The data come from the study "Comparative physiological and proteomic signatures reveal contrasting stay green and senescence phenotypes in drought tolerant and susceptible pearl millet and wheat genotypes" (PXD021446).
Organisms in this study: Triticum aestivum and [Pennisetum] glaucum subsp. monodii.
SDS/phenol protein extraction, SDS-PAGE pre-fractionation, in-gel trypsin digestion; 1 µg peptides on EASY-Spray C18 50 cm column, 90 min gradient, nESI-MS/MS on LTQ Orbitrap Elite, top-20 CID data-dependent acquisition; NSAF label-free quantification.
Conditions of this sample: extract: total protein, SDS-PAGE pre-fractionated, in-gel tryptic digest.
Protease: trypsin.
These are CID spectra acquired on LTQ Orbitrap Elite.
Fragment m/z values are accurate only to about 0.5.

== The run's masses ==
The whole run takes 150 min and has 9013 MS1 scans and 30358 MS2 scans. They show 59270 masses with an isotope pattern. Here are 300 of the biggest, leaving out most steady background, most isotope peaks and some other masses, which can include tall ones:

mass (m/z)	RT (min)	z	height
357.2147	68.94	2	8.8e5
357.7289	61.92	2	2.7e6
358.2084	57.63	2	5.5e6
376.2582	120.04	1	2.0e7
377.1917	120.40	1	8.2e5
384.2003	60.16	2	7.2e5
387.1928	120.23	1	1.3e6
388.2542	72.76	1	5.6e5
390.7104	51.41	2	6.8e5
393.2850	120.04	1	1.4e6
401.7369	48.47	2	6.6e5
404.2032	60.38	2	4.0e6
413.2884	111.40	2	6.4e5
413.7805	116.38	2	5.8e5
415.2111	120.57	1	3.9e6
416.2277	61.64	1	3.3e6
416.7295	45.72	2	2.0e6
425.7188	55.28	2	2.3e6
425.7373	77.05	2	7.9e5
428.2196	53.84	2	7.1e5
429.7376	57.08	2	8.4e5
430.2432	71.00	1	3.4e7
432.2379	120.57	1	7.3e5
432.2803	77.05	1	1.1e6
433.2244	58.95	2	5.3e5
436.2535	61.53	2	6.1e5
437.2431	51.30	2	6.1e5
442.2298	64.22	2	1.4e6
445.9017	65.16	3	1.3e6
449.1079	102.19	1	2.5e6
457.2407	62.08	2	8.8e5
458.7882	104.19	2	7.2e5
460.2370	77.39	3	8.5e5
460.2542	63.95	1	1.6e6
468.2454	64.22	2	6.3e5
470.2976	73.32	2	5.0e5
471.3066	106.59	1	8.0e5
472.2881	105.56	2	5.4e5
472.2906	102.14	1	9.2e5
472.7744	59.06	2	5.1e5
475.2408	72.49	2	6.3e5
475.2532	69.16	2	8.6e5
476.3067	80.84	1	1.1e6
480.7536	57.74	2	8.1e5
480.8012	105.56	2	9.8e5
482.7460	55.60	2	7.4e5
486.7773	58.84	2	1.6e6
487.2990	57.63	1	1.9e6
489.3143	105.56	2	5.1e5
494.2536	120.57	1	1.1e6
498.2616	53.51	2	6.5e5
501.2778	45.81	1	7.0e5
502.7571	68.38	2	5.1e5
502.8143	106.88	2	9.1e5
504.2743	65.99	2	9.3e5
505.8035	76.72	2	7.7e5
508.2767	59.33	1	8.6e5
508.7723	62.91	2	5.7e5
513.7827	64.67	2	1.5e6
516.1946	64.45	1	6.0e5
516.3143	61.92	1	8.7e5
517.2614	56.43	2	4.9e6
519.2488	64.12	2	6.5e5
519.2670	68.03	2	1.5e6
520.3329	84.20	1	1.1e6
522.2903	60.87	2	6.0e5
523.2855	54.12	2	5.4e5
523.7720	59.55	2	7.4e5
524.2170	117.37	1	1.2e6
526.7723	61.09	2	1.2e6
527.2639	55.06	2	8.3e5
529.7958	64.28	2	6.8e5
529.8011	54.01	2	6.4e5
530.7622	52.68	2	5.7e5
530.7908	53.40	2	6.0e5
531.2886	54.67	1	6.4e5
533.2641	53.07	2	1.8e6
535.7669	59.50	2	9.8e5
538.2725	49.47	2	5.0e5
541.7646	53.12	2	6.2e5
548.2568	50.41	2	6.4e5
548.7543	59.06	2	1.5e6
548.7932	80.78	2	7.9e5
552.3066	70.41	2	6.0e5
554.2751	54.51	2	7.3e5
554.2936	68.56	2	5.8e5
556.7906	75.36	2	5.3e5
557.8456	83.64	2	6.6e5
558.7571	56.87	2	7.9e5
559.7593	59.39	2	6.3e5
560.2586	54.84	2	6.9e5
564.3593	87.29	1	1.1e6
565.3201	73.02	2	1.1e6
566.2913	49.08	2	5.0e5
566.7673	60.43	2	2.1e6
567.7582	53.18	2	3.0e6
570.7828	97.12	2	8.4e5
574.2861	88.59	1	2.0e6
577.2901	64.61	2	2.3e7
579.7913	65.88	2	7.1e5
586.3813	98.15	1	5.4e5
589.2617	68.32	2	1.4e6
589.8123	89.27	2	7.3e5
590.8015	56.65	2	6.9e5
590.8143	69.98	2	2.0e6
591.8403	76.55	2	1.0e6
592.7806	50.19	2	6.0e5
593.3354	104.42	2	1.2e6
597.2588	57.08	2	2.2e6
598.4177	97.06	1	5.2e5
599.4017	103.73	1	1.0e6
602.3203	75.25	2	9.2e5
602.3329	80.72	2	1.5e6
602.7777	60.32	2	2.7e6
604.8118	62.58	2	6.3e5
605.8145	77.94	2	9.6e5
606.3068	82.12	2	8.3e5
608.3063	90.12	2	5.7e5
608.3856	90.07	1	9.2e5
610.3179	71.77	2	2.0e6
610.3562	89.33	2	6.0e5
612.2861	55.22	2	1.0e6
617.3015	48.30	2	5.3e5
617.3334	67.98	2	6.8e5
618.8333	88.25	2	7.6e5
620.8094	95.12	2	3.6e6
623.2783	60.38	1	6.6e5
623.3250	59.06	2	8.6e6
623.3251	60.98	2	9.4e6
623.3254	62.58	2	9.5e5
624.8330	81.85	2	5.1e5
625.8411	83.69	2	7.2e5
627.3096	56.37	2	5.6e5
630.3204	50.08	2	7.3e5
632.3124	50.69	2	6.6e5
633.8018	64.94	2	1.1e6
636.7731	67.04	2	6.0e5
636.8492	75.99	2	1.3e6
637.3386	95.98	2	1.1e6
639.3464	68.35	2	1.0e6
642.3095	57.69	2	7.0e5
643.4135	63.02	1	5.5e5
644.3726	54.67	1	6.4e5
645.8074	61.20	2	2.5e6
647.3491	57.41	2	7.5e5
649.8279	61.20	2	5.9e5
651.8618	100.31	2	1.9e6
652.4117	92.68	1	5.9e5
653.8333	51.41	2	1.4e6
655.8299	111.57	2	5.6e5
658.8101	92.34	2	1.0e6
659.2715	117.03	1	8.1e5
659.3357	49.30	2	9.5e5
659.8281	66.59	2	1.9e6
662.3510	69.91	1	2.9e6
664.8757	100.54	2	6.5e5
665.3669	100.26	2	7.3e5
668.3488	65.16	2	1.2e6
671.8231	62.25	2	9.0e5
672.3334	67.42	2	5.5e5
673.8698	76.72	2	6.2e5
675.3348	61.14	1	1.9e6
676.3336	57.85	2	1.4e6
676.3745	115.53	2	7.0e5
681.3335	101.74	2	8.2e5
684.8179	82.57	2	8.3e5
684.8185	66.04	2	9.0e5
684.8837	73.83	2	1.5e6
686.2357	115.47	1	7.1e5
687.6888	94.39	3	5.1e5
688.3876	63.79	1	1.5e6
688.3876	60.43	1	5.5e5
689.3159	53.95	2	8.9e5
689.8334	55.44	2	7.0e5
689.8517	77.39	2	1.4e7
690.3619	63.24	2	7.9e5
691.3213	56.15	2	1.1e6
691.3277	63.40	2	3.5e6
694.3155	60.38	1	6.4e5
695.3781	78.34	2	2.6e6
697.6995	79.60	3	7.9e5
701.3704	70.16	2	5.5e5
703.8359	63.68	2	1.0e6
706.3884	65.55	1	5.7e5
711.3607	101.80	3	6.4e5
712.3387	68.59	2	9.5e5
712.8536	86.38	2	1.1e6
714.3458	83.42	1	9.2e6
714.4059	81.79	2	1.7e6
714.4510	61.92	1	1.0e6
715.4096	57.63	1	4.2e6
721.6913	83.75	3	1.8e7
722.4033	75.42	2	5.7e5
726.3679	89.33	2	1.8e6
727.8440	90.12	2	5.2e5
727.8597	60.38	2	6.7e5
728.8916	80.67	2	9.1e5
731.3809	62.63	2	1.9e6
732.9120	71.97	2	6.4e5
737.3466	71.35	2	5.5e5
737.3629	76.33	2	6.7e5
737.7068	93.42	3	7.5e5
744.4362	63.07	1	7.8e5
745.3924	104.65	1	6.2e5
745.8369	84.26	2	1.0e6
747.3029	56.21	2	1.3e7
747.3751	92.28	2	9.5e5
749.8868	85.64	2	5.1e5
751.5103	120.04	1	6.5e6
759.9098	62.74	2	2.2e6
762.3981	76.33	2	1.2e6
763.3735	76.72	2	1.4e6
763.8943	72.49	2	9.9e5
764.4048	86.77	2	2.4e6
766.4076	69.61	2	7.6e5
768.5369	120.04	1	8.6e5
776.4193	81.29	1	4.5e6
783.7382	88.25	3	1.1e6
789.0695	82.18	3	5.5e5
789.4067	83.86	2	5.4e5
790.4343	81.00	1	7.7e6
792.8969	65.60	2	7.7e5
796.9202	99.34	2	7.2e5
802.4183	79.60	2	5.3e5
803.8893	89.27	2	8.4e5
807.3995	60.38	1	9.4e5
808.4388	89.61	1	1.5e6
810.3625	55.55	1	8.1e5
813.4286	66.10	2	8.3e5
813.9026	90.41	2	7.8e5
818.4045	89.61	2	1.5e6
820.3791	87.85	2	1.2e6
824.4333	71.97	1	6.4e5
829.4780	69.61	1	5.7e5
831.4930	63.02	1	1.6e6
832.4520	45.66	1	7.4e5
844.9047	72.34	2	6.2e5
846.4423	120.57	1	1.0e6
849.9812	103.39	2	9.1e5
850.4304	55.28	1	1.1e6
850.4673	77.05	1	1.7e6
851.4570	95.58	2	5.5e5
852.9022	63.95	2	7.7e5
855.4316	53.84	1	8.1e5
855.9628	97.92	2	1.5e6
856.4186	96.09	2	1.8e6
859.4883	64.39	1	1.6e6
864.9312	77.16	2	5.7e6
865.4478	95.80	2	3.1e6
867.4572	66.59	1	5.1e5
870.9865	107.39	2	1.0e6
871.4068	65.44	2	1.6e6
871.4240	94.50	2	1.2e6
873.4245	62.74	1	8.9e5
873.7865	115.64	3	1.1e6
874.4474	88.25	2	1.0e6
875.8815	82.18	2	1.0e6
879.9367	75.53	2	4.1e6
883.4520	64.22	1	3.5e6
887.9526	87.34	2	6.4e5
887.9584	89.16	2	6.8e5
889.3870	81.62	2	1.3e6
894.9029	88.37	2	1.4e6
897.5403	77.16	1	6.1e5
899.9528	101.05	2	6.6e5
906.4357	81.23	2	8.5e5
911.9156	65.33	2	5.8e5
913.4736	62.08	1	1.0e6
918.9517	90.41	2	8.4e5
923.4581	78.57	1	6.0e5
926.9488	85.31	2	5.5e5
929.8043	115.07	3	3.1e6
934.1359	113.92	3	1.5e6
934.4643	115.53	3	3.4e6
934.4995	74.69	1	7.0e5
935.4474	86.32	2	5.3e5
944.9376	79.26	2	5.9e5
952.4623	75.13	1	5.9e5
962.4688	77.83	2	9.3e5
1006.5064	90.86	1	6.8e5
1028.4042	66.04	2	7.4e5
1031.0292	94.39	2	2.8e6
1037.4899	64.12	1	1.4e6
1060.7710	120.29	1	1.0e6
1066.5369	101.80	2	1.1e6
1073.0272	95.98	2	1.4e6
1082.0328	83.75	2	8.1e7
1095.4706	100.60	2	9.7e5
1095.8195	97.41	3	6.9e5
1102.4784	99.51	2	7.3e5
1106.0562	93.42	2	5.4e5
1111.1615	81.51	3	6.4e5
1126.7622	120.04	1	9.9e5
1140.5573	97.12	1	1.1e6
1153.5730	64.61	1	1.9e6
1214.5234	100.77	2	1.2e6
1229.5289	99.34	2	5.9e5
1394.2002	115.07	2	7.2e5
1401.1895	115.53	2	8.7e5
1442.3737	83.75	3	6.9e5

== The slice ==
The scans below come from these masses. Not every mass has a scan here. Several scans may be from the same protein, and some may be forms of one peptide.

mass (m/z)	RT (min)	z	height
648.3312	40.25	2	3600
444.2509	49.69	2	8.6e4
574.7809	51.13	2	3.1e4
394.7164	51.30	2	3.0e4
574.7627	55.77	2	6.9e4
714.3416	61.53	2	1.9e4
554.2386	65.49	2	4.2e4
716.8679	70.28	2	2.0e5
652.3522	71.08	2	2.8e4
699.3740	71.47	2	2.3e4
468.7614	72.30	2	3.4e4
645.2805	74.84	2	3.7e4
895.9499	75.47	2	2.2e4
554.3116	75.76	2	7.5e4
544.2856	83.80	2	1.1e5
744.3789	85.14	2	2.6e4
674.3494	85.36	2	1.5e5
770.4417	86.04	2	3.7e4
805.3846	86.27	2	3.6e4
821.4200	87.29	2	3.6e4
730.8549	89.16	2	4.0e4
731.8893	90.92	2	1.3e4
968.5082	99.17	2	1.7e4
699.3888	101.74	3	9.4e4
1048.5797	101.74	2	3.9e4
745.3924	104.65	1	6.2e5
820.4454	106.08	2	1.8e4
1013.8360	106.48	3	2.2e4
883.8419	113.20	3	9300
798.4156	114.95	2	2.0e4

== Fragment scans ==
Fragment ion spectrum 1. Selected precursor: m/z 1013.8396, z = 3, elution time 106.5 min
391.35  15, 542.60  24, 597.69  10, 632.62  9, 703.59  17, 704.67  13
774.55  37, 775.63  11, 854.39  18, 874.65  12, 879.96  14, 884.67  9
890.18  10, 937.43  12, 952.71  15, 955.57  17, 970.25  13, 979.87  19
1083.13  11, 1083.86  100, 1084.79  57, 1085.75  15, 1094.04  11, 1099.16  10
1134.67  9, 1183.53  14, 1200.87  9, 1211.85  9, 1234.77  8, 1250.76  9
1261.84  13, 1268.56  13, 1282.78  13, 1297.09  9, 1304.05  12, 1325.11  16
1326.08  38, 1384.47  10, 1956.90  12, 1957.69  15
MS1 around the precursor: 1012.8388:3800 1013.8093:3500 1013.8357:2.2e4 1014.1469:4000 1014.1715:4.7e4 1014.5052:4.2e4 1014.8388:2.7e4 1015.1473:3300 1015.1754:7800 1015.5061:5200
Assigned peaks:
  391.35 y3+ +PFK
  632.62 y5+ +QI
  703.59 y6+ +A
  774.55 y7+ +A
  1083.86 y10+ +PLV
  542.60 y10++
  1211.85 y11+ +Q
  1282.78 y12+ +A
  1094.04 y20++
  854.39 b7+
  955.57 b8+ +T
  1956.90 b17+
  1268.56 b23++
  937.43 b8-H2O+
  970.25 b17-H2O++
  1325.11 b24++ or y24-H2O++
  775.63 y7+ isotope
  1084.79 y10+ isotope
Peptide: EEDFDAFTSTK[Carbamyl]SQDLAQPLVAAQIPFK, probability 40%; other, probability 60%

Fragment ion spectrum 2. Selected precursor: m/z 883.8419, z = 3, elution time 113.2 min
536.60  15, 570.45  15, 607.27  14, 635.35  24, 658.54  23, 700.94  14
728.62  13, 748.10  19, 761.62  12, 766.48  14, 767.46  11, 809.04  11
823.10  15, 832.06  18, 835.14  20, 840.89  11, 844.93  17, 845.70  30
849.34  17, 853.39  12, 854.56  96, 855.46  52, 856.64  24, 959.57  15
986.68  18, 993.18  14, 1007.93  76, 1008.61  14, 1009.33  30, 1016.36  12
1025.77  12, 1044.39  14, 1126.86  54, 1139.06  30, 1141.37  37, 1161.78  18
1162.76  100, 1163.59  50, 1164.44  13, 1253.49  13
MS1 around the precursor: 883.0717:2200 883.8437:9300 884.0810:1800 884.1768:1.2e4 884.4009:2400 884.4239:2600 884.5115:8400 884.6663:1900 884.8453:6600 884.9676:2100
Assigned peaks:
  658.54 y6+
  854.56 y8+ +PV
  1025.77 y9+ +K[Carbamyl]
  1139.06 y10+ +L
  959.57 y17++
  1007.93 y18++ +P
  1162.76 y21++ +PIV
  536.60 b5+
  1016.36 b19-H2O++
  761.62 a8+
  635.35 b12++ or b6+
  855.46 y8+ isotope
Peptide: IIVPIVPGDYSDLELK[Carbamyl]PVGLLEVK, probability 35%; other, probability 65%

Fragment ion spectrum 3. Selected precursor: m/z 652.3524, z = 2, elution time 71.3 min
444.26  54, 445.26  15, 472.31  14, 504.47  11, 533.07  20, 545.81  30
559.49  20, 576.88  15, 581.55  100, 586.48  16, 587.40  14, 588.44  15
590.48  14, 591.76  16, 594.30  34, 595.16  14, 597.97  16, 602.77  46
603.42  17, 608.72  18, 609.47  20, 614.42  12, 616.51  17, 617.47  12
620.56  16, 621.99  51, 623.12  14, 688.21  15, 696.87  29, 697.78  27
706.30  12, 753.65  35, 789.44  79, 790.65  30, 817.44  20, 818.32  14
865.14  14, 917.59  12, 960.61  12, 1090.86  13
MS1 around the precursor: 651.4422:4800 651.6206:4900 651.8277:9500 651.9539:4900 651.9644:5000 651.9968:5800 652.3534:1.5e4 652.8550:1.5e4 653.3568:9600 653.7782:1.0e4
Assigned peaks:
  444.26 y4+
  616.51 y6+ +TA
  960.61 y10+
  688.21 b8+
  789.44 b9+ +T
  445.26 y4+ isotope
Peptide: AKSGAATTTAATPR, probability 60%; other, probability 40%

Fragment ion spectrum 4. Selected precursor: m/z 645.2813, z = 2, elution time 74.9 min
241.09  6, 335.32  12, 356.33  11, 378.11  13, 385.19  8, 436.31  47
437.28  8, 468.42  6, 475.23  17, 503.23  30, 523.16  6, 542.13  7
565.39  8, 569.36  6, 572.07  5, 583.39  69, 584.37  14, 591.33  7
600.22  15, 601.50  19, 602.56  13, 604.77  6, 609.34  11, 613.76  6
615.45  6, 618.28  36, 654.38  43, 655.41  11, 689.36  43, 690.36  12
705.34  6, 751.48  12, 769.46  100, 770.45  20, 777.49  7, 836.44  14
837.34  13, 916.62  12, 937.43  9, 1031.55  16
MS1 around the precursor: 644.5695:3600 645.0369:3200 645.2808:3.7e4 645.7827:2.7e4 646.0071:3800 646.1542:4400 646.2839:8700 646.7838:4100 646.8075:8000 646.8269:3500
Assigned peaks:
  335.32 y3+ +STK
  436.31 y4+ +T
  583.39 y5+ +F
  654.38 y6+ +A
  769.46 y7+ +D
  385.19 y7++
  916.62 y8+ +F
  1031.55 y9+ +D
  565.39 y5-H2O+
  751.48 y7-H2O+
  241.09 b2-H2O+
  356.33 b3-H2O+
  503.23 b4-H2O+
  618.28 b5-H2O+
  689.36 b6-H2O+
  836.44 b7-H2O+
  937.43 b8-H2O+
  437.28 y4+ isotope
  584.37 y5+ isotope
  655.41 y6+ isotope
  690.36 b6-H2O+ isotope
  770.45 y7+ isotope
Peptide: EEDFDAFTSTK, probability 99%

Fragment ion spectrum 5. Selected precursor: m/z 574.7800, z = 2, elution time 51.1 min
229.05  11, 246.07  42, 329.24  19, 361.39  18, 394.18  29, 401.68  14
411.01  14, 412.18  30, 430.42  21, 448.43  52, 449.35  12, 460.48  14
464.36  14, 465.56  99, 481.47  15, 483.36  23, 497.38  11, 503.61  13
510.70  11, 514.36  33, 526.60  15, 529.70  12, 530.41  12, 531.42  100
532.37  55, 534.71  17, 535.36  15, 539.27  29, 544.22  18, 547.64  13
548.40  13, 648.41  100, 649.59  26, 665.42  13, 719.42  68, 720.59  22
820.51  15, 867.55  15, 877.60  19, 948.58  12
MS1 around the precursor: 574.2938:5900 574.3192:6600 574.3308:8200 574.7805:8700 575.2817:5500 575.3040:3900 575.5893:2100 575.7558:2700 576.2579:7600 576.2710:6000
Assigned peaks:
  246.07 y2+ +AR
  361.39 y3+ +D
  448.43 y4+ +S
  648.41 y6+ +SL
  719.42 y7+ +A
  820.51 y8+ +T
  411.01 y8++
  877.60 y9+ +G
  948.58 y10+ +A
  329.24 b4+
  412.18 b5-H2O+
  483.36 b6-H2O+
  449.35 y4+ isotope
  649.59 y6+ isotope
  720.59 y7+ isotope
Peptide: EAAGTASLSDAR, probability 99%

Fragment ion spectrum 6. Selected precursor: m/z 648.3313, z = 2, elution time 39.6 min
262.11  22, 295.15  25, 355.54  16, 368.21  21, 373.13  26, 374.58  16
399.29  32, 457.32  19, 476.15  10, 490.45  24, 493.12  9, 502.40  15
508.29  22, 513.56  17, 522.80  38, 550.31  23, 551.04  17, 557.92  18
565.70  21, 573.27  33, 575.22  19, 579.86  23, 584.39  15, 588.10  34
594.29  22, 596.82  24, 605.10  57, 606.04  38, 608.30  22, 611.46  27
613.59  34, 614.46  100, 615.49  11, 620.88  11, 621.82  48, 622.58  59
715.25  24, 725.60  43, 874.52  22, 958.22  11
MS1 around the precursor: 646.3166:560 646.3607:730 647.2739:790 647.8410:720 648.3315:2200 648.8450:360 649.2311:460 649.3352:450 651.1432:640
Assigned peaks: -
Peptide: unassigned

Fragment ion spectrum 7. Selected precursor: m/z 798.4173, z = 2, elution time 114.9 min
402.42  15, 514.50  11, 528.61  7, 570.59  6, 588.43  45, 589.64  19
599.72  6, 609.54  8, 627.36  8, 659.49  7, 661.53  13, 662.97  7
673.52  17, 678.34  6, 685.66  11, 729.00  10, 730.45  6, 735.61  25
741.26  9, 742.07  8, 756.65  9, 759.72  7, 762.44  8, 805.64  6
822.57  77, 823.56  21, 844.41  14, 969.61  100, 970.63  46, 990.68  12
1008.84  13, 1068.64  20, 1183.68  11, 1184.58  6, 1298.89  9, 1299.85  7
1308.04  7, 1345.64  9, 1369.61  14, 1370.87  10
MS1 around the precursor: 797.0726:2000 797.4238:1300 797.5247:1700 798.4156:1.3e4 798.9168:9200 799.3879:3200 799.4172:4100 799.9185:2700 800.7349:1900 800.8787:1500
Assigned peaks:
  402.42 y3+ +LNR
  588.43 y4+ +W
  735.61 y5+ +F
  822.57 y6+ +S
  969.61 y7+ +F
  1068.64 y8+ +V
  1183.68 y9+ +D
  1298.89 y10+ +D
  685.66 y11++ +A
  627.36 b6+
  805.64 y6-NH3+
  609.54 b6-H2O+
  756.65 b7-H2O+
  990.68 b9-H2O+
  823.56 y6+ isotope
  970.63 y7+ isotope
  1184.58 y9+ isotope
  1299.85 y10+ isotope
Peptide: LLADDVFSFWLNR, probability 99%

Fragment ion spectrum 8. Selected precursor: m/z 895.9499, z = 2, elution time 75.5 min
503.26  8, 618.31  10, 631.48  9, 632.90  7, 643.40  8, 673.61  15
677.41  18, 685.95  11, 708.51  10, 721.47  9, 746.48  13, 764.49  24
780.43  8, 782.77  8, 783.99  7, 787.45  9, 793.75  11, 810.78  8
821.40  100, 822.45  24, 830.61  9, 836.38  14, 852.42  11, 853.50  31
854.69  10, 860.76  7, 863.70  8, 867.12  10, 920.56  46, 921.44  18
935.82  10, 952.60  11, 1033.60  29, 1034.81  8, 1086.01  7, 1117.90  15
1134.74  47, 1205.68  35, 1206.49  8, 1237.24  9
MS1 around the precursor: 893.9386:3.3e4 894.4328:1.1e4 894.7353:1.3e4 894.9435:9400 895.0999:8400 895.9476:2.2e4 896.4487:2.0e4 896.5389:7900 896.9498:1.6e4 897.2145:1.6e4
Assigned peaks:
  503.26 y5+
  677.41 y7+ +SS
  764.49 y8+ +S
  821.40 y9+ +G
  920.56 y10+ +V
  1033.60 y11+ +L
  1134.74 y12+ +T
  1205.68 y13+ +A
  746.48 y8-H2O+
  853.50 b9-H2O+
  952.60 b10-H2O+
  822.45 y9+ isotope
  854.69 b9-H2O+ isotope
  921.44 y10+ isotope
  1206.49 y13+ isotope
Peptide: VSDNGLATLVGSSSSGPSR, probability 90%

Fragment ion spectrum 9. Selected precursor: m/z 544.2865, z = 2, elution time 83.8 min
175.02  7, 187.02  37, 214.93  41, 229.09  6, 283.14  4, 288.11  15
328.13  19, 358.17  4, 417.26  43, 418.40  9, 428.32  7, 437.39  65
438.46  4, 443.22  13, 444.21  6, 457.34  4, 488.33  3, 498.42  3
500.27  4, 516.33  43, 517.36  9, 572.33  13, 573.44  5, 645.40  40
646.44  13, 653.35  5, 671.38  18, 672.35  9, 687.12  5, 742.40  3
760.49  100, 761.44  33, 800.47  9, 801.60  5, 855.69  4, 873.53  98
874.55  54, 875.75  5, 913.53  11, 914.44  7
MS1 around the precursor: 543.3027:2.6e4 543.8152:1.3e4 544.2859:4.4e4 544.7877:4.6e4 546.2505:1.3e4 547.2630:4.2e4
Assigned peaks:
  175.02 y1+ +R
  288.11 y2+ +I
  417.26 y3+ +E
  516.33 y4+ +V
  645.40 y5+ +E
  760.49 y6+ +D
  873.53 y7+ +L
  437.39 y7++
  328.13 b3+ +DVL
  443.22 b4+ +D
  572.33 b5+ +E
  671.38 b6+ +V
  800.47 b7+ +E
  913.53 b8+ +I
  498.42 y4-H2O+
  742.40 y6-H2O+
  428.32 y7-H2O++
  653.35 b6-H2O+
  187.02 a2+
  418.40 y3+ isotope
  517.36 y4+ isotope
  573.44 b5+ isotope
  646.44 y5+ isotope
  672.35 b6+ isotope
  761.44 y6+ isotope
  801.60 b7+ isotope
  874.55 y7+ isotope
  914.44 b8+ isotope
Peptide: DVLDEVEIR, probability 99%

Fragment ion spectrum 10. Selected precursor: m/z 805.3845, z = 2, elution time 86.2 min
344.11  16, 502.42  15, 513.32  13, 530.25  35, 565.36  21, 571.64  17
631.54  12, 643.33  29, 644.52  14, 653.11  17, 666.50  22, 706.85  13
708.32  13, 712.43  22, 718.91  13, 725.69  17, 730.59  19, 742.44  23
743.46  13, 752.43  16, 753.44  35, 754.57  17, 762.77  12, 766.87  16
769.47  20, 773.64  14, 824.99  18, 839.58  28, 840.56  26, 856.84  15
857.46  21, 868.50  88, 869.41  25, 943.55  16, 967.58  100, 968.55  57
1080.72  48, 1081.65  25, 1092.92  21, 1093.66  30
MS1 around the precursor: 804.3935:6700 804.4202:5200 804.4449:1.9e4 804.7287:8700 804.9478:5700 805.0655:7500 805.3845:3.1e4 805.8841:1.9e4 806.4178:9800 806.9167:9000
Assigned peaks:
  565.36 y4+
  666.50 y5+ +T
  753.44 y6+ +S
  868.50 y7+ +D
  967.58 y8+ +V
  1080.72 y9+ +I
  344.11 b3+ +NND
  530.25 b4+ +W
  643.33 b5+ +I
  742.44 b6+ +V
  857.46 b7+ +D
  513.32 b4-NH3+
  644.52 b5+ isotope
  743.46 b6+ isotope
  754.57 y6+ isotope
  869.41 y7+ isotope
  968.55 y8+ isotope
  1081.65 y9+ isotope
Peptide: NNDWIVDSTYNLR, probability 99%

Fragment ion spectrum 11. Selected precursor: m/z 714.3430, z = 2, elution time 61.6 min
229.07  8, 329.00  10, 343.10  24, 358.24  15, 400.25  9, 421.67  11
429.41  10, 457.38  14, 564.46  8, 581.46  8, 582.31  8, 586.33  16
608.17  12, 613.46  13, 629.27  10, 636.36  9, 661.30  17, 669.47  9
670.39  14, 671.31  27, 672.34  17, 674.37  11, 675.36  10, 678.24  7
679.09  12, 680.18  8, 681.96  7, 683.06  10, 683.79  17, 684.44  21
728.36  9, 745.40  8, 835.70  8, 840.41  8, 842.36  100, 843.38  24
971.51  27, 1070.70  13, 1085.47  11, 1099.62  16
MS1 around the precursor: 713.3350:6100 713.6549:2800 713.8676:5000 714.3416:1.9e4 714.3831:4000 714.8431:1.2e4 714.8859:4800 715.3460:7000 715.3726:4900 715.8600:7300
Assigned peaks:
  745.40 y7+
  842.36 y8+ +P
  971.51 y9+ +E
  1070.70 y10+ +V
  229.07 b2+ +DI
  358.24 b3+ +E
  457.38 b4+ +V
  586.33 b5+ +E
  1099.62 b10+
  613.46 y6-H2O+
  728.36 y7-NH3+
  429.41 a4+
  843.38 y8+ isotope
Peptide: DIEVEPNNTSPGR, probability 99%

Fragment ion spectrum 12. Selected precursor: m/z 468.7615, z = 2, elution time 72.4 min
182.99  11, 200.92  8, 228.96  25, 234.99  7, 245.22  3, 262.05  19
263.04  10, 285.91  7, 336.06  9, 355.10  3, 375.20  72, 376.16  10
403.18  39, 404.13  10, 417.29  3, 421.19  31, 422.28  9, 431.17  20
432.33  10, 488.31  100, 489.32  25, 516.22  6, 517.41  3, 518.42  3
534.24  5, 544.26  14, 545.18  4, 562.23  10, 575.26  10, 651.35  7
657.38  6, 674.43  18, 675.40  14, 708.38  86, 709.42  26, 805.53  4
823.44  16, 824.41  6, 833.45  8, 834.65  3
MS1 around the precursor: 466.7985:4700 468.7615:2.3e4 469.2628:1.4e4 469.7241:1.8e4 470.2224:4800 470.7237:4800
Assigned peaks:
  262.05 y2+ +SR
  375.20 y3+ +L
  488.31 y4+ +L
  651.35 y5+ +Y
  708.38 y6+ +G
  823.44 y7+ +D
  228.96 b2+ +LD
  562.23 b5+ +GYL
  805.53 y7-H2O+
  403.18 y7-H2O++
  431.17 b4-H2O+
  544.26 b5-H2O+
  657.38 b6-H2O+
  421.19 a4+
  534.24 a5+
  376.16 y3+ isotope
  489.32 y4+ isotope
  545.18 b5-H2O+ isotope
  709.42 y6+ isotope
  824.41 y7+ isotope
Peptide: LDGYLLSR, probability 99%

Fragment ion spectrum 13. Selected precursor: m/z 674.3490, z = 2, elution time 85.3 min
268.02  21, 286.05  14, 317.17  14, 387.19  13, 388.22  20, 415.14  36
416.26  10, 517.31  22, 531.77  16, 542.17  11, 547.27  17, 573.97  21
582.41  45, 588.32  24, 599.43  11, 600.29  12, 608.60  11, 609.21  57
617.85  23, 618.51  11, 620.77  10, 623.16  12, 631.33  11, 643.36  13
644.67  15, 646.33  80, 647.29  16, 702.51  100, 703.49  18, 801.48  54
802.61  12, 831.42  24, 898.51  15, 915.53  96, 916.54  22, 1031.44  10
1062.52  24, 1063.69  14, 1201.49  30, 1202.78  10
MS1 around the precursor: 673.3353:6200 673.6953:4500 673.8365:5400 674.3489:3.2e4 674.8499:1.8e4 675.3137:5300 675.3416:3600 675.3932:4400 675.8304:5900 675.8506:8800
Assigned peaks:
  317.17 y3+ +GLK
  388.22 y4+ +A
  517.31 y5+ +E
  588.32 y6+ +A
  702.51 y7+ +N
  801.48 y8+ +V
  915.53 y9+ +N
  1062.52 y10+ +F
  531.77 y10++
  582.41 y11++ +T
  617.85 y12++ +A
  286.05 b3+ +[Acetyl]-AAT
  547.27 b5+ +FN
  646.33 b6+ +V
  831.42 b8+ +NA
  1031.44 b10+ +EA
  1201.49 b12+ +GL
  898.51 y9-NH3+
  415.14 b4-H2O+
  416.26 b4-H2O+ isotope
  647.29 b6+ isotope
  703.49 y7+ isotope
  802.61 y8+ isotope
  916.54 y9+ isotope
  1063.69 y10+ isotope
Peptide: [Acetyl]-AATFNVNAEAGLK, probability 99%

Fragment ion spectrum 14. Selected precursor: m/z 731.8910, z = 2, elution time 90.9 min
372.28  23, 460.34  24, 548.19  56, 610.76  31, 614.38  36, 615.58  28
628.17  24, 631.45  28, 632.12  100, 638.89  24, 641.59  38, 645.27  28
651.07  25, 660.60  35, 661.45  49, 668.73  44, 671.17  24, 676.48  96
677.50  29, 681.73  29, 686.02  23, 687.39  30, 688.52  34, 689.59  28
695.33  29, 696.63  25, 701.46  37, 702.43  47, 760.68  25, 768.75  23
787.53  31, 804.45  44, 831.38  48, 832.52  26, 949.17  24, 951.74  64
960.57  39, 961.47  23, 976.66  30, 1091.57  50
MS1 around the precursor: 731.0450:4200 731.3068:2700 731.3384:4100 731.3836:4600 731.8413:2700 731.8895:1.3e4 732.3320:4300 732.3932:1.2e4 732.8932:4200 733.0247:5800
Assigned peaks:
  548.19 y5+
  661.45 y6+ +L
  831.38 y8+ +GL
  960.57 y9+ +E
  1091.57 y10+ +M
  372.28 b3+ +[Carbamyl]-SIK
  632.12 b5+ +ME
  614.38 b5-H2O+
  832.52 y8+ isotope
  961.47 y9+ isotope
Peptide: [Carbamyl]-SIKMEGLLWGASK, probability 50%; SIK[Carbamyl]MEGLLWGASK, probability 20%; other, probability 30%
The site of the modification is ambiguous.

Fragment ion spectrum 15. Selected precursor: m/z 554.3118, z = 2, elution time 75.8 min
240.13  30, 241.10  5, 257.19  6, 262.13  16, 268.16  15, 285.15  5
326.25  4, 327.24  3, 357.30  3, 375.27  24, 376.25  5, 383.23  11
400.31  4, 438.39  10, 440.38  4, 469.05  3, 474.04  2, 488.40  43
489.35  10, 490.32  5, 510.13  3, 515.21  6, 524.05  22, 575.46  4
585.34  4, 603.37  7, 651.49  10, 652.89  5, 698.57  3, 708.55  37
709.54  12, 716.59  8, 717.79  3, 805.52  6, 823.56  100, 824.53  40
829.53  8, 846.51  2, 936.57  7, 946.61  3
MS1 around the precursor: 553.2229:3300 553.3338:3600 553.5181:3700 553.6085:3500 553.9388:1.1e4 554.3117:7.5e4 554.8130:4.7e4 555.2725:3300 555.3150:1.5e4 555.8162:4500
Relative to scan 12, the neutral mass is about 171.10 Da heavier. The peaks in common include that scan's y2+, y3+, y4+, y5+, y6+ and y7+. Shifted by that mass: that scan's b2+ to 400.31 (b3+ here).
Assigned peaks:
  262.13 y2+ +SR
  375.27 y3+ +L
  488.40 y4+ +L
  651.49 y5+ +Y
  326.25 y5++
  708.55 y6+ +G
  823.56 y7+ +D
  936.57 y8+ +L
  469.05 y8++
  285.15 b2+ +K[Carbamyl]L
  400.31 b3+ +D
  846.51 b7+
  357.30 y3-H2O+
  805.52 y7-H2O+
  268.16 b2-NH3+
  383.23 b3-NH3+
  440.38 b4-NH3+
  603.37 b5-NH3+
  716.59 b6-NH3+
  829.53 b7-NH3+
  257.19 a2+
  376.25 y3+ isotope
  489.35 y4+ isotope
  709.54 y6+ isotope
  717.79 b6-NH3+ isotope
  824.53 y7+ isotope
Peptide: K[Carbamyl]LDGYLLSR, probability 75%; [Carbamyl]-KLDGYLLSR, probability 10%
The site of the modification is ambiguous.

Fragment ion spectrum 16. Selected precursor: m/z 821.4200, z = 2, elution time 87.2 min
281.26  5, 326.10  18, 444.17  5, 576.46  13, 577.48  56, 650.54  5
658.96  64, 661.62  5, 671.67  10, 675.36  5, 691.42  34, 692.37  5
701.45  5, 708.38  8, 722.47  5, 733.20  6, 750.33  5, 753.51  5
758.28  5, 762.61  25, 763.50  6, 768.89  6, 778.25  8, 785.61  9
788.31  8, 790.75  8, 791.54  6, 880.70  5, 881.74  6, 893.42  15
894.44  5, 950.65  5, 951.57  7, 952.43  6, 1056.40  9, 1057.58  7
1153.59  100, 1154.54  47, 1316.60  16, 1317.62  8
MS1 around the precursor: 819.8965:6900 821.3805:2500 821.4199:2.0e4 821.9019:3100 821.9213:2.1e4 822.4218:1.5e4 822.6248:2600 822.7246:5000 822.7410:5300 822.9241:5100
Assigned peaks:
  576.46 y6+
  691.42 y7+ +N[Deamidated]
  762.61 y8+ +A
  893.42 y9+ +M
  1056.40 y10+ +Y
  1153.59 y11+ +P
  577.48 y11++
  1316.60 y12+ +Y
  658.96 y12++
  708.38 y13++ +V
  326.10 b3+ +LLV
  880.70 b7+
  951.57 b8+ +A
  692.37 y7+ isotope
  763.50 y8+ isotope
  894.44 y9+ isotope
  1057.58 y10+ isotope
  1154.54 y11+ isotope
  1317.62 y12+ isotope
Peptide: LLVYPYMAN[Deamidated]GSVASR, probability 98%

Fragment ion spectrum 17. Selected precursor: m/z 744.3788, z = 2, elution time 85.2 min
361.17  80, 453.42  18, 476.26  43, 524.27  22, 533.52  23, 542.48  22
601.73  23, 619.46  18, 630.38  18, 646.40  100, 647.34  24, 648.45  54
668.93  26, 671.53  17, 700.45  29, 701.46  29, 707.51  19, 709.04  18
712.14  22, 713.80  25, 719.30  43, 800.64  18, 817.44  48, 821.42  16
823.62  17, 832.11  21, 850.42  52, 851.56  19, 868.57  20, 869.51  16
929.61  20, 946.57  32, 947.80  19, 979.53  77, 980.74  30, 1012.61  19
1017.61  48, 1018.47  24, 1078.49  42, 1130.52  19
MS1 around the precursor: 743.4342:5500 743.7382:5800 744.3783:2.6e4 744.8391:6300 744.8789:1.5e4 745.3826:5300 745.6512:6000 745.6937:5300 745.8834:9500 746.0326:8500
Assigned peaks:
  361.17 y2+ +WR
  476.26 y3+ +D
  646.40 y5+ +GL
  817.44 y6+ +K[Carbamyl]
  946.57 y7+ +E
  1017.61 y8+ +A
  1130.52 y9+ +L
  542.48 b5+
  1012.61 b9+
  453.42 b4-H2O+
  524.27 b5-H2O+
  647.34 y5+ isotope
  1018.47 y8+ isotope
Peptide: EEVLAEK[Carbamyl]GLDWR, probability 90%

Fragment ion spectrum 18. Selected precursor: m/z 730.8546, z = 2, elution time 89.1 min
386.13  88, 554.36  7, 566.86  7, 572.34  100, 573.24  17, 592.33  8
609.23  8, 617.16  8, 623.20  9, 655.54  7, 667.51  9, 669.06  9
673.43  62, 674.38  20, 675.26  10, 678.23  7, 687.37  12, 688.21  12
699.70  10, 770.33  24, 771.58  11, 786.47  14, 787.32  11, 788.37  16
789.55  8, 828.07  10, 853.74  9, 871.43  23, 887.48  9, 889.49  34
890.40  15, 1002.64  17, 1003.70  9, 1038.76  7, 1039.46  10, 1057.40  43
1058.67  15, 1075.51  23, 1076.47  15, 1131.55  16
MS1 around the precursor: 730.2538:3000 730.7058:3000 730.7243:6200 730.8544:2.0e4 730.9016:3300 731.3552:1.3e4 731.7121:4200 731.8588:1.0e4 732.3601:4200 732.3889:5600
Assigned peaks:
  386.13 y3+ +PNR
  572.34 y4+ +W
  673.43 y5+ +T
  786.47 y6+ +L
  887.48 y7+ +T
  1002.64 y8+ +D
  1131.55 y9+ +E
  788.37 b7+
  889.49 b8+ +T
  1075.51 b9+ +W
  554.36 y4-H2O+
  655.54 y5-H2O+
  770.33 b7-H2O+
  871.43 b8-H2O+
  573.24 y4+ isotope
  674.38 y5+ isotope
  789.55 b7+ isotope
  890.40 b8+ isotope
  1003.70 y8+ isotope
  1076.47 b9+ isotope
Peptide: DTIEDTLTWPNR, probability 99%

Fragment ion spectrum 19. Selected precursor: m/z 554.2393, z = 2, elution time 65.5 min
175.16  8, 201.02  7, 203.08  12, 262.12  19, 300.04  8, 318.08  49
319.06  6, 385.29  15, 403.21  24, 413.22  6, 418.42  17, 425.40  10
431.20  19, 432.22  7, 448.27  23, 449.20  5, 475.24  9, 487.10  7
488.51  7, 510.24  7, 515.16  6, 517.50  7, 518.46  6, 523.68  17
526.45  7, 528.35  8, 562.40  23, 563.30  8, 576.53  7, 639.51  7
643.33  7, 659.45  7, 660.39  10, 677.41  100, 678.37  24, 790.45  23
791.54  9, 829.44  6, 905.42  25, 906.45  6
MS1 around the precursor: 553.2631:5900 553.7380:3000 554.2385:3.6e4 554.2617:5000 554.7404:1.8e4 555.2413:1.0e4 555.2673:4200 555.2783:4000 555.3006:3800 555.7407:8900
Assigned peaks:
  262.12 y2+ +SR
  448.27 y3+ +W
  562.40 y4+ +N
  677.41 y5+ +D
  790.45 y6+ +I
  905.42 y7+ +D
  203.08 b2+ +SD
  318.08 b3+ +D
  431.20 b4+ +I
  659.45 y5-H2O+
  300.04 b3-H2O+
  413.22 b4-H2O+
  528.35 b5-H2O+
  643.33 b6-NH3+
  829.44 b7-NH3+
  403.21 a4+
  660.39 b6+ or y5-NH3+
  432.22 b4+ isotope
  449.20 y3+ isotope
  563.30 y4+ isotope
  678.37 y5+ isotope
  791.54 y6+ isotope
  906.45 y7+ isotope
Peptide: SDDIDNWSR, probability 99%

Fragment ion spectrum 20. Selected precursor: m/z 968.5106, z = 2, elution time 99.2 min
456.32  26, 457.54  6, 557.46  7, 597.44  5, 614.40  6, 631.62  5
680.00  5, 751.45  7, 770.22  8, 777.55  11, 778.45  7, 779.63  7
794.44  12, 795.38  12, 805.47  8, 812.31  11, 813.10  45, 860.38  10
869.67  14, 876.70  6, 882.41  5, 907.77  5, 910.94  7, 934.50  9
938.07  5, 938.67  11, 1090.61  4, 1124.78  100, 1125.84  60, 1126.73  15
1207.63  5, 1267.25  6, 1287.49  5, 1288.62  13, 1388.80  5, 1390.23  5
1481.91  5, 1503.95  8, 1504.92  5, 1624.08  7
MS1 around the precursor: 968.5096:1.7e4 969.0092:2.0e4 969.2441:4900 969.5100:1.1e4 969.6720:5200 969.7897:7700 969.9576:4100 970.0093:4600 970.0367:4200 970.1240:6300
Assigned peaks:
  456.32 y4+
  557.46 y5+ +T
  1124.78 y10+
  1388.80 y12+ +TY
  1503.95 y13+ +D
  812.31 b7+
  794.44 b7-H2O+
  795.38 b7-NH3+
  1125.84 y10+ isotope
  1504.92 y13+ isotope
Peptide: GGFK[Carbamyl]DTYPEDLLTPVLK, probability 30%; [Carbamyl]-GGFKDTYPEDLLTPVLK, probability 5%; other, probability 65%
The site of the modification is ambiguous.

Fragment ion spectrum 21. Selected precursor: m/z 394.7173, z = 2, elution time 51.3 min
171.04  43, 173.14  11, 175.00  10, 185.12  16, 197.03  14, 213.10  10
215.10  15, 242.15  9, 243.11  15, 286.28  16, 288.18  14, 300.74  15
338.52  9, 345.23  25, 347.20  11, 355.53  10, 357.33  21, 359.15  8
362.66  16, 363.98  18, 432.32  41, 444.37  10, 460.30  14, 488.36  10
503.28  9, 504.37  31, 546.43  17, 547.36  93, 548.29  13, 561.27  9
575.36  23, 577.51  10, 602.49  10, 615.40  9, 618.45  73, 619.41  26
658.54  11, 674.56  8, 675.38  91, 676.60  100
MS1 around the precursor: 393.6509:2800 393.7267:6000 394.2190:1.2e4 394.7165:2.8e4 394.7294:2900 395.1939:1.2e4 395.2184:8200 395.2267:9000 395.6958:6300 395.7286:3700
Assigned peaks:
  175.00 y1+ +R
  288.18 y2+ +L
  345.23 y3+ +G
  432.32 y4+ +S
  547.36 y5+ +D
  618.45 y6+ +A
  675.38 y7+ +G
  338.52 y7++
  171.04 b2+ +LG
  242.15 b3+ +A
  357.33 b4+ +D
  444.37 b5+ +S
  548.29 y5+ isotope
  619.41 y6+ isotope
Peptide: LGADSGLR, probability 98%

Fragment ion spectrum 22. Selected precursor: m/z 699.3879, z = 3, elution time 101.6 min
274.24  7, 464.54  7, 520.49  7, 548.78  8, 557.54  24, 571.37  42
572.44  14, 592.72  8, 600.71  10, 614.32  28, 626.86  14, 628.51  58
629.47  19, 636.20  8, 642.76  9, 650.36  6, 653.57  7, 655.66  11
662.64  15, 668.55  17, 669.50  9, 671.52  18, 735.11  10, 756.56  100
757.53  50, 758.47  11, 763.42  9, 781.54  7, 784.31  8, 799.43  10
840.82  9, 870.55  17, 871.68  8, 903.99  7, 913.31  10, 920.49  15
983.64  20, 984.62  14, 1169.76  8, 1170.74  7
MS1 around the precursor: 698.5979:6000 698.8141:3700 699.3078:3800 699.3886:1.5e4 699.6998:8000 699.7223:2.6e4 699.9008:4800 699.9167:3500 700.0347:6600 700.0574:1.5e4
Assigned peaks:
  274.24 y2+ +VR
  571.37 y5+ +PTV
  628.51 y6+ +G
  756.56 y8+ +GA
  464.54 y9++ +K[Carbamyl]
  557.54 y10++ +W
  614.32 y11++ +L
  784.31 y15++
  799.43 b8+
  870.55 b9+ +A
  983.64 b10+ +L
  1169.76 b11+ +W
  735.11 b14++ +K[Carbamyl]GA
  763.42 b15++ +G
  781.54 b8-H2O+
  572.44 y5+ isotope
  629.47 y6+ isotope
  757.53 y8+ isotope
  871.68 b9+ isotope
  984.62 b10+ isotope
  1170.74 b11+ isotope
Peptide: ITADEGVLALWK[Carbamyl]GAGPTVVR, probability 40%; other, probability 60%

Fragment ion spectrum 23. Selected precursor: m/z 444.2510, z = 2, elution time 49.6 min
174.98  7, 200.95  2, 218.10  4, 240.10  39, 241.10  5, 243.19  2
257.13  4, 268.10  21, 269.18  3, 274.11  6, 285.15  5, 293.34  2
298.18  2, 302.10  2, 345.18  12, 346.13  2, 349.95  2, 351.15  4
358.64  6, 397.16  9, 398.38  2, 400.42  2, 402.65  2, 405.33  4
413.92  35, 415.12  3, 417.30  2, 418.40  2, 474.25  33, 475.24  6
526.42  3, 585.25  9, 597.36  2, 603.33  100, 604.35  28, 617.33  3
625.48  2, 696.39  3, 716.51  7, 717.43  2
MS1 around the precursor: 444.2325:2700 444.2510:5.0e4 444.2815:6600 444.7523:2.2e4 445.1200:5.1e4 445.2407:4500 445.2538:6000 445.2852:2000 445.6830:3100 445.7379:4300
Assigned peaks:
  174.98 y1+ +R
  274.11 y2+ +V
  345.18 y3+ +A
  474.25 y4+ +E
  603.33 y5+ +E
  358.64 y6++ +L
  285.15 b2+ +K[Carbamyl]L
  585.25 y5-H2O+
  268.10 b2-NH3+
  397.16 b3-NH3+
  696.39 b6-NH3+
  475.24 y4+ isotope
  604.35 y5+ isotope
Peptide: K[Carbamyl]LEEAVR, probability 70%; [Carbamyl]-KLEEAVR, probability 20%
The site of the modification is ambiguous.

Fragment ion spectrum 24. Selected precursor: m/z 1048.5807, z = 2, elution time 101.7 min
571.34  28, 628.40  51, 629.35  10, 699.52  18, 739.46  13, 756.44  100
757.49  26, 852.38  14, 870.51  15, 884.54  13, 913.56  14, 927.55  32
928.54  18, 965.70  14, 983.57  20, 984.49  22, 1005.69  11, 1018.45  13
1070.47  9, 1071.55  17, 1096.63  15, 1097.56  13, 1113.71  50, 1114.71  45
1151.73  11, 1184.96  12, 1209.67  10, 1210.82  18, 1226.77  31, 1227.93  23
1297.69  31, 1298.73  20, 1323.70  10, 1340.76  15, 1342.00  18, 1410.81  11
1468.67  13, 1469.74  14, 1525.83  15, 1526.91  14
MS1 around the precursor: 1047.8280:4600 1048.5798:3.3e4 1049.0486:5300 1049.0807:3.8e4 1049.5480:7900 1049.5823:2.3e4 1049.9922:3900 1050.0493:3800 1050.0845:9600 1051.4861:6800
Assigned peaks:
  571.34 y5+
  628.40 y6+ +G
  699.52 y7+ +A
  756.44 y8+ +G
  927.55 y9+ +K[Carbamyl]
  1113.71 y10+ +W
  1226.77 y11+ +L
  1297.69 y12+ +A
  1410.81 y13+ +L
  870.51 b9+
  983.57 b10+ +L
  1340.76 b12+ +WK[Carbamyl]
  1468.67 b14+ +GA
  1525.83 b15+ +G
  739.46 y8-NH3+
  1096.63 y10-NH3+
  1209.67 y11-NH3+
  852.38 b9-H2O+
  1151.73 b11-H2O+
  1323.70 b12-NH3+
  629.35 y6+ isotope
  757.49 y8+ isotope
  928.54 y9+ isotope
  1097.56 y10-NH3+ isotope
  1114.71 y10+ isotope
  1227.93 y11+ isotope
  1298.73 y12+ isotope
  1469.74 b14+ isotope
  1526.91 b15+ isotope
Peptide: ITADEGVLALWK[Carbamyl]GAGPTVVR, probability 40%; other, probability 60%

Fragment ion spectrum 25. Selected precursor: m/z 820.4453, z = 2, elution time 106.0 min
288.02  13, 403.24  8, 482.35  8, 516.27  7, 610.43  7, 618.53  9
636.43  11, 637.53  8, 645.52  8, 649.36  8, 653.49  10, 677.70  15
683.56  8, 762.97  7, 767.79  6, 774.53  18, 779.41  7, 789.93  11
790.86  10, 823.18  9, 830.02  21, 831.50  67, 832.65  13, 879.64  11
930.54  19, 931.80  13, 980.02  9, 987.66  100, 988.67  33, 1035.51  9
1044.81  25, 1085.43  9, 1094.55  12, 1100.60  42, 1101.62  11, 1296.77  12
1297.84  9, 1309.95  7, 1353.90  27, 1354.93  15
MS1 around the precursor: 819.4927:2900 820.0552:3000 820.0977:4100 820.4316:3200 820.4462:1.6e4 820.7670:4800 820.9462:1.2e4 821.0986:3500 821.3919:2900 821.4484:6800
Assigned peaks:
  288.02 y2+ +LR
  403.24 y3+ +D
  516.27 y4+ +L
  645.52 y5+ +E
  831.50 y6+ +W
  930.54 y7+ +V
  987.66 y8+ +G
  1100.60 y9+ +L
  1296.77 y11+ +PV
  649.36 y11++
  1353.90 y12+ +G
  677.70 y12++
  762.97 y13++ +K[Carbamyl]
  653.49 b6+
  636.43 b6-NH3+
  610.43 b11-H2O++
  832.65 y6+ isotope
  988.67 y8+ isotope
  1101.62 y9+ isotope
  1297.84 y11+ isotope
  1354.93 y12+ isotope
Peptide: DK[Carbamyl]GPVLGVWELDLR, probability 80%; [Carbamyl]-DKGPVLGVWELDLR, probability 5%
The site of the modification is ambiguous.

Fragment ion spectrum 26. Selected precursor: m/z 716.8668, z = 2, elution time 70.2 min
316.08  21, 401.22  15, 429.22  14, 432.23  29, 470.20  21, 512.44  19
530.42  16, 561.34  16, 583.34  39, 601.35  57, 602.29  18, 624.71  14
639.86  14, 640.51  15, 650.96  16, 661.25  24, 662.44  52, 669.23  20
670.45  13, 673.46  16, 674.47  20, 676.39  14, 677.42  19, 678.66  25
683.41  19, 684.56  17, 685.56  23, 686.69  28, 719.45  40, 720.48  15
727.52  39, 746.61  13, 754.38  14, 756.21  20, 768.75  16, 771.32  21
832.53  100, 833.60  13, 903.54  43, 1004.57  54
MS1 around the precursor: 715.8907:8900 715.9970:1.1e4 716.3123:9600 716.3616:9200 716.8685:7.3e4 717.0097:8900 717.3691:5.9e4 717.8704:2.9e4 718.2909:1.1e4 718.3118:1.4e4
Assigned peaks:
  432.23 y4+
  561.34 y5+ +E
  662.44 y6+ +T
  719.45 y7+ +G
  832.53 y8+ +I
  903.54 y9+ +A
  1004.57 y10+ +T
  316.08 b3+ +AED
  429.22 b4+ +I
  530.42 b5+ +T
  601.35 b6+ +A
  771.32 b8+ +IG
  583.34 b6-H2O+
  401.22 a4+
  602.29 b6+ isotope
  720.48 y7+ isotope
  833.60 y8+ isotope
Peptide: AEDITAIGTESAVR, probability 99%

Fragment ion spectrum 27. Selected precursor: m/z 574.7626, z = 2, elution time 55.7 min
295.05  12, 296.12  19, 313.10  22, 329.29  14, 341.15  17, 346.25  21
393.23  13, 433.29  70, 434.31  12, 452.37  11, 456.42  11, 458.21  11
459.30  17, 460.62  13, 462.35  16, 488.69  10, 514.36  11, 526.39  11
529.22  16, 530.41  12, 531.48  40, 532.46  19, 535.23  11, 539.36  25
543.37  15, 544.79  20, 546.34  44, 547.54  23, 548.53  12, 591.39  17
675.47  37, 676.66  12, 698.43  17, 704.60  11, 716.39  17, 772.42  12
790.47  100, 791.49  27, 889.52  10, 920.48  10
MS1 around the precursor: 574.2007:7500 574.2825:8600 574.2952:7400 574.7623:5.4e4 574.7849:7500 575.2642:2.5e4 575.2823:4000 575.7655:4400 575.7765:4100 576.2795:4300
Assigned peaks:
  346.25 y3+ +NGR
  433.29 y4+ +S
  546.34 y5+ +L
  675.47 y6+ +E
  790.47 y7+ +D
  889.52 y8+ +V
  716.39 b7+
  772.42 y7-H2O+
  341.15 b4-H2O+
  698.43 b7-H2O+
  434.31 y4+ isotope
  676.66 y6+ isotope
  791.49 y7+ isotope
Peptide: GDSVDELSNGR, probability 99%

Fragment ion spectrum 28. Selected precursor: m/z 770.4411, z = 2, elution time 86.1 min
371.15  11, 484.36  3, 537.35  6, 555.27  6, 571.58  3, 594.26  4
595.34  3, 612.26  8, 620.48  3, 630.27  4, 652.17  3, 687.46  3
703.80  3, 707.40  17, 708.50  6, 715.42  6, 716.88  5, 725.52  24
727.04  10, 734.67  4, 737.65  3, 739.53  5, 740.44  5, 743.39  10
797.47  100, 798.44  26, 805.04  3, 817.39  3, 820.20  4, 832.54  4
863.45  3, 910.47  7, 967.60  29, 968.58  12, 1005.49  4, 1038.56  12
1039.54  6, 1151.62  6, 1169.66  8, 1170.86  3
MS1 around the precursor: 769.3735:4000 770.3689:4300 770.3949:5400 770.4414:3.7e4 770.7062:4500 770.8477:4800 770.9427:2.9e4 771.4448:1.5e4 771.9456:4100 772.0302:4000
Assigned peaks:
  797.47 y7+
  910.47 y8+ +I
  967.60 y9+ +G
  1038.56 y10+ +A
  630.27 b7+
  743.39 b8+ +I
  1169.66 b12+
  555.27 b6-H2O+
  612.26 b7-H2O+
  725.52 b8-H2O+
  715.42 a8+
  371.15 b4-H2O+ or y3+
  798.44 y7+ isotope
  968.58 y9+ isotope
  1039.54 y10+ isotope
Peptide: TSSLLAGIPETVPVR, probability 99%

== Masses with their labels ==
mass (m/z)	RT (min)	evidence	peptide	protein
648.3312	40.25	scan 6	no label	-
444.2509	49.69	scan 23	K[Carbamyl]LEEAVR (site uncertain)	Translation elongation factor EF1B beta/delta subunit guanine nucleotide exchange domain-containing protein (A0A9R1EQT1)
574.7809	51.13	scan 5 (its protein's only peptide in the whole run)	EAAGTASLSDAR	Uncharacterized protein (A0A3B6HYS3) (rests on one peptide)
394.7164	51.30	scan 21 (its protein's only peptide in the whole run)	LGADSGLR	Lunapark zinc ribbon domain-containing protein (A0A9R1JCW5) (rests on one peptide)
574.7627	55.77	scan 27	GDSVDELSNGR	a variant or close relative of acetyl-CoA C-acyltransferase (A0A9R1MWS8)
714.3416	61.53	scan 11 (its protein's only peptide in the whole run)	DIEVEPNNTSPGR	WPP domain-associated protein (A0A3B6LUB8) (rests on one peptide)
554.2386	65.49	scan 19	SDDIDNWSR	EIF4B
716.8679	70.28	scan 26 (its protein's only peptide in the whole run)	AEDITAIGTESAVR	Pectate lyase superfamily protein domain-containing protein (A0A9R1GH84) (rests on one peptide)
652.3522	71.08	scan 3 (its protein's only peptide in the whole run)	AKSGAATTTAATPR (uncertain)	RNA polymerase sigma-70 domain-containing protein (A0A3B5Z6C4), if the peptide is right (rests on one peptide)
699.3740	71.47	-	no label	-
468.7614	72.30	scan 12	LDGYLLSR	Translation elongation factor EF1B beta/delta subunit guanine nucleotide exchange domain-containing protein (A0A9R1EQT1)
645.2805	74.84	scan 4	EEDFDAFTSTK	UspA domain-containing protein (A0A077RV05)
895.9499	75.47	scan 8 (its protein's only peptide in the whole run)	VSDNGLATLVGSSSSGPSR	Protein kinase domain-containing protein (A0A9R1GHA9) (rests on one peptide)
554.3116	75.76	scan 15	K[Carbamyl]LDGYLLSR (site uncertain)	Translation elongation factor EF1B beta/delta subunit guanine nucleotide exchange domain-containing protein (A0A9R1EQT1)
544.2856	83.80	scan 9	DVLDEVEIR	Protein SSUH2 homolog (A0A7H4LDE2)
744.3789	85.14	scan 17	EEVLAEK[Carbamyl]GLDWR	EIF4B
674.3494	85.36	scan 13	[Acetyl]-AATFNVNAEAGLK	Translation elongation factor EF1B beta/delta subunit guanine nucleotide exchange domain-containing protein (A0A9R1EQT1)
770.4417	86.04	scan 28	TSSLLAGIPETVPVR	a variant or close relative of acetyl-CoA C-acyltransferase (A0A9R1MWS8)
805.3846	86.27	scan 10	NNDWIVDSTYNLR	non-specific serine/threonine protein kinase (A0A9R1EUR8)
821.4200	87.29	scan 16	LLVYPYMAN[Deamidated]GSVASR	non-specific serine/threonine protein kinase (A0A9R1EUR8)
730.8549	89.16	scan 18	DTIEDTLTWPNR	Uncharacterized protein (A0A3B6QDI4)
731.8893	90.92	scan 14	[Carbamyl]-SIKMEGLLWGASK (uncertain)	Translation elongation factor EF1B beta/delta subunit guanine nucleotide exchange domain-containing protein (A0A9R1EQT1), if the peptide is right
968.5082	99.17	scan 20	GGFK[Carbamyl]DTYPEDLLTPVLK (only a guess)	acetyl-CoA C-acyltransferase (A0A9R1MWS8), if the peptide is right
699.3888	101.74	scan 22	ITADEGVLALWK[Carbamyl]GAGPTVVR (only a guess)	Uncharacterized protein (A0A9R1IVD6), if the peptide is right
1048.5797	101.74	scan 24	ITADEGVLALWK[Carbamyl]GAGPTVVR (only a guess)	Uncharacterized protein (A0A9R1IVD6), if the peptide is right
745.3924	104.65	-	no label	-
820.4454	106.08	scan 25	DK[Carbamyl]GPVLGVWELDLR (site uncertain)	Protein SSUH2 homolog (A0A7H4LDE2)
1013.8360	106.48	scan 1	EEDFDAFTSTK[Carbamyl]SQDLAQPLVAAQIPFK (only a guess)	UspA domain-containing protein (A0A077RV05), if the peptide is right
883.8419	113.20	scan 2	IIVPIVPGDYSDLELK[Carbamyl]PVGLLEVK (only a guess)	Uncharacterized protein (A0A3B6QDI4), if the peptide is right
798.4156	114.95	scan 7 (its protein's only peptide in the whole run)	LLADDVFSFWLNR	Aspartic proteinase (A0A3B5ZPP6) (rests on one peptide)

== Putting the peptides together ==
- Scans 9 and 25: 2 peptides of Protein SSUH2 homolog (CAMPLR22A2D_LOCUS1230, A0A7H4LDE2, Triticum aestivum). These scans cover residues 141-149 and 210-223 of its 466 residues.
- Scans 10 and 16: 2 peptides of non-specific serine/threonine protein kinase (CAMPLR22A2D_LOCUS3235, A0A9R1EUR8, Triticum aestivum). These scans cover residues 376-390 and 607-619 of its 627 residues.
- Scans 12, 13, 15 and 23: 4 peptides of Translation elongation factor EF1B beta/delta subunit guanine nucleotide exchange domain-containing protein (CAMPLR22A2D_LOCUS1597, A0A9R1EQT1, Triticum aestivum). These scans cover residues 2-23 and 155-161 of its 226 residues. Scan 14 may belong here too.
- Scans 17 and 19: 2 peptides of Eukaryotic translation initiation factor 4B1 (EIF4B, Q9AUJ7, Triticum aestivum). These scans cover residues 182-190 and 296-307 of its 527 residues.
- Scans 27 and 28: 2 peptides of acetyl-CoA C-acyltransferase (CFC21_094613, A0A9R1MWS8, Triticum aestivum) or of its close relatives. Scan 20 may belong here too.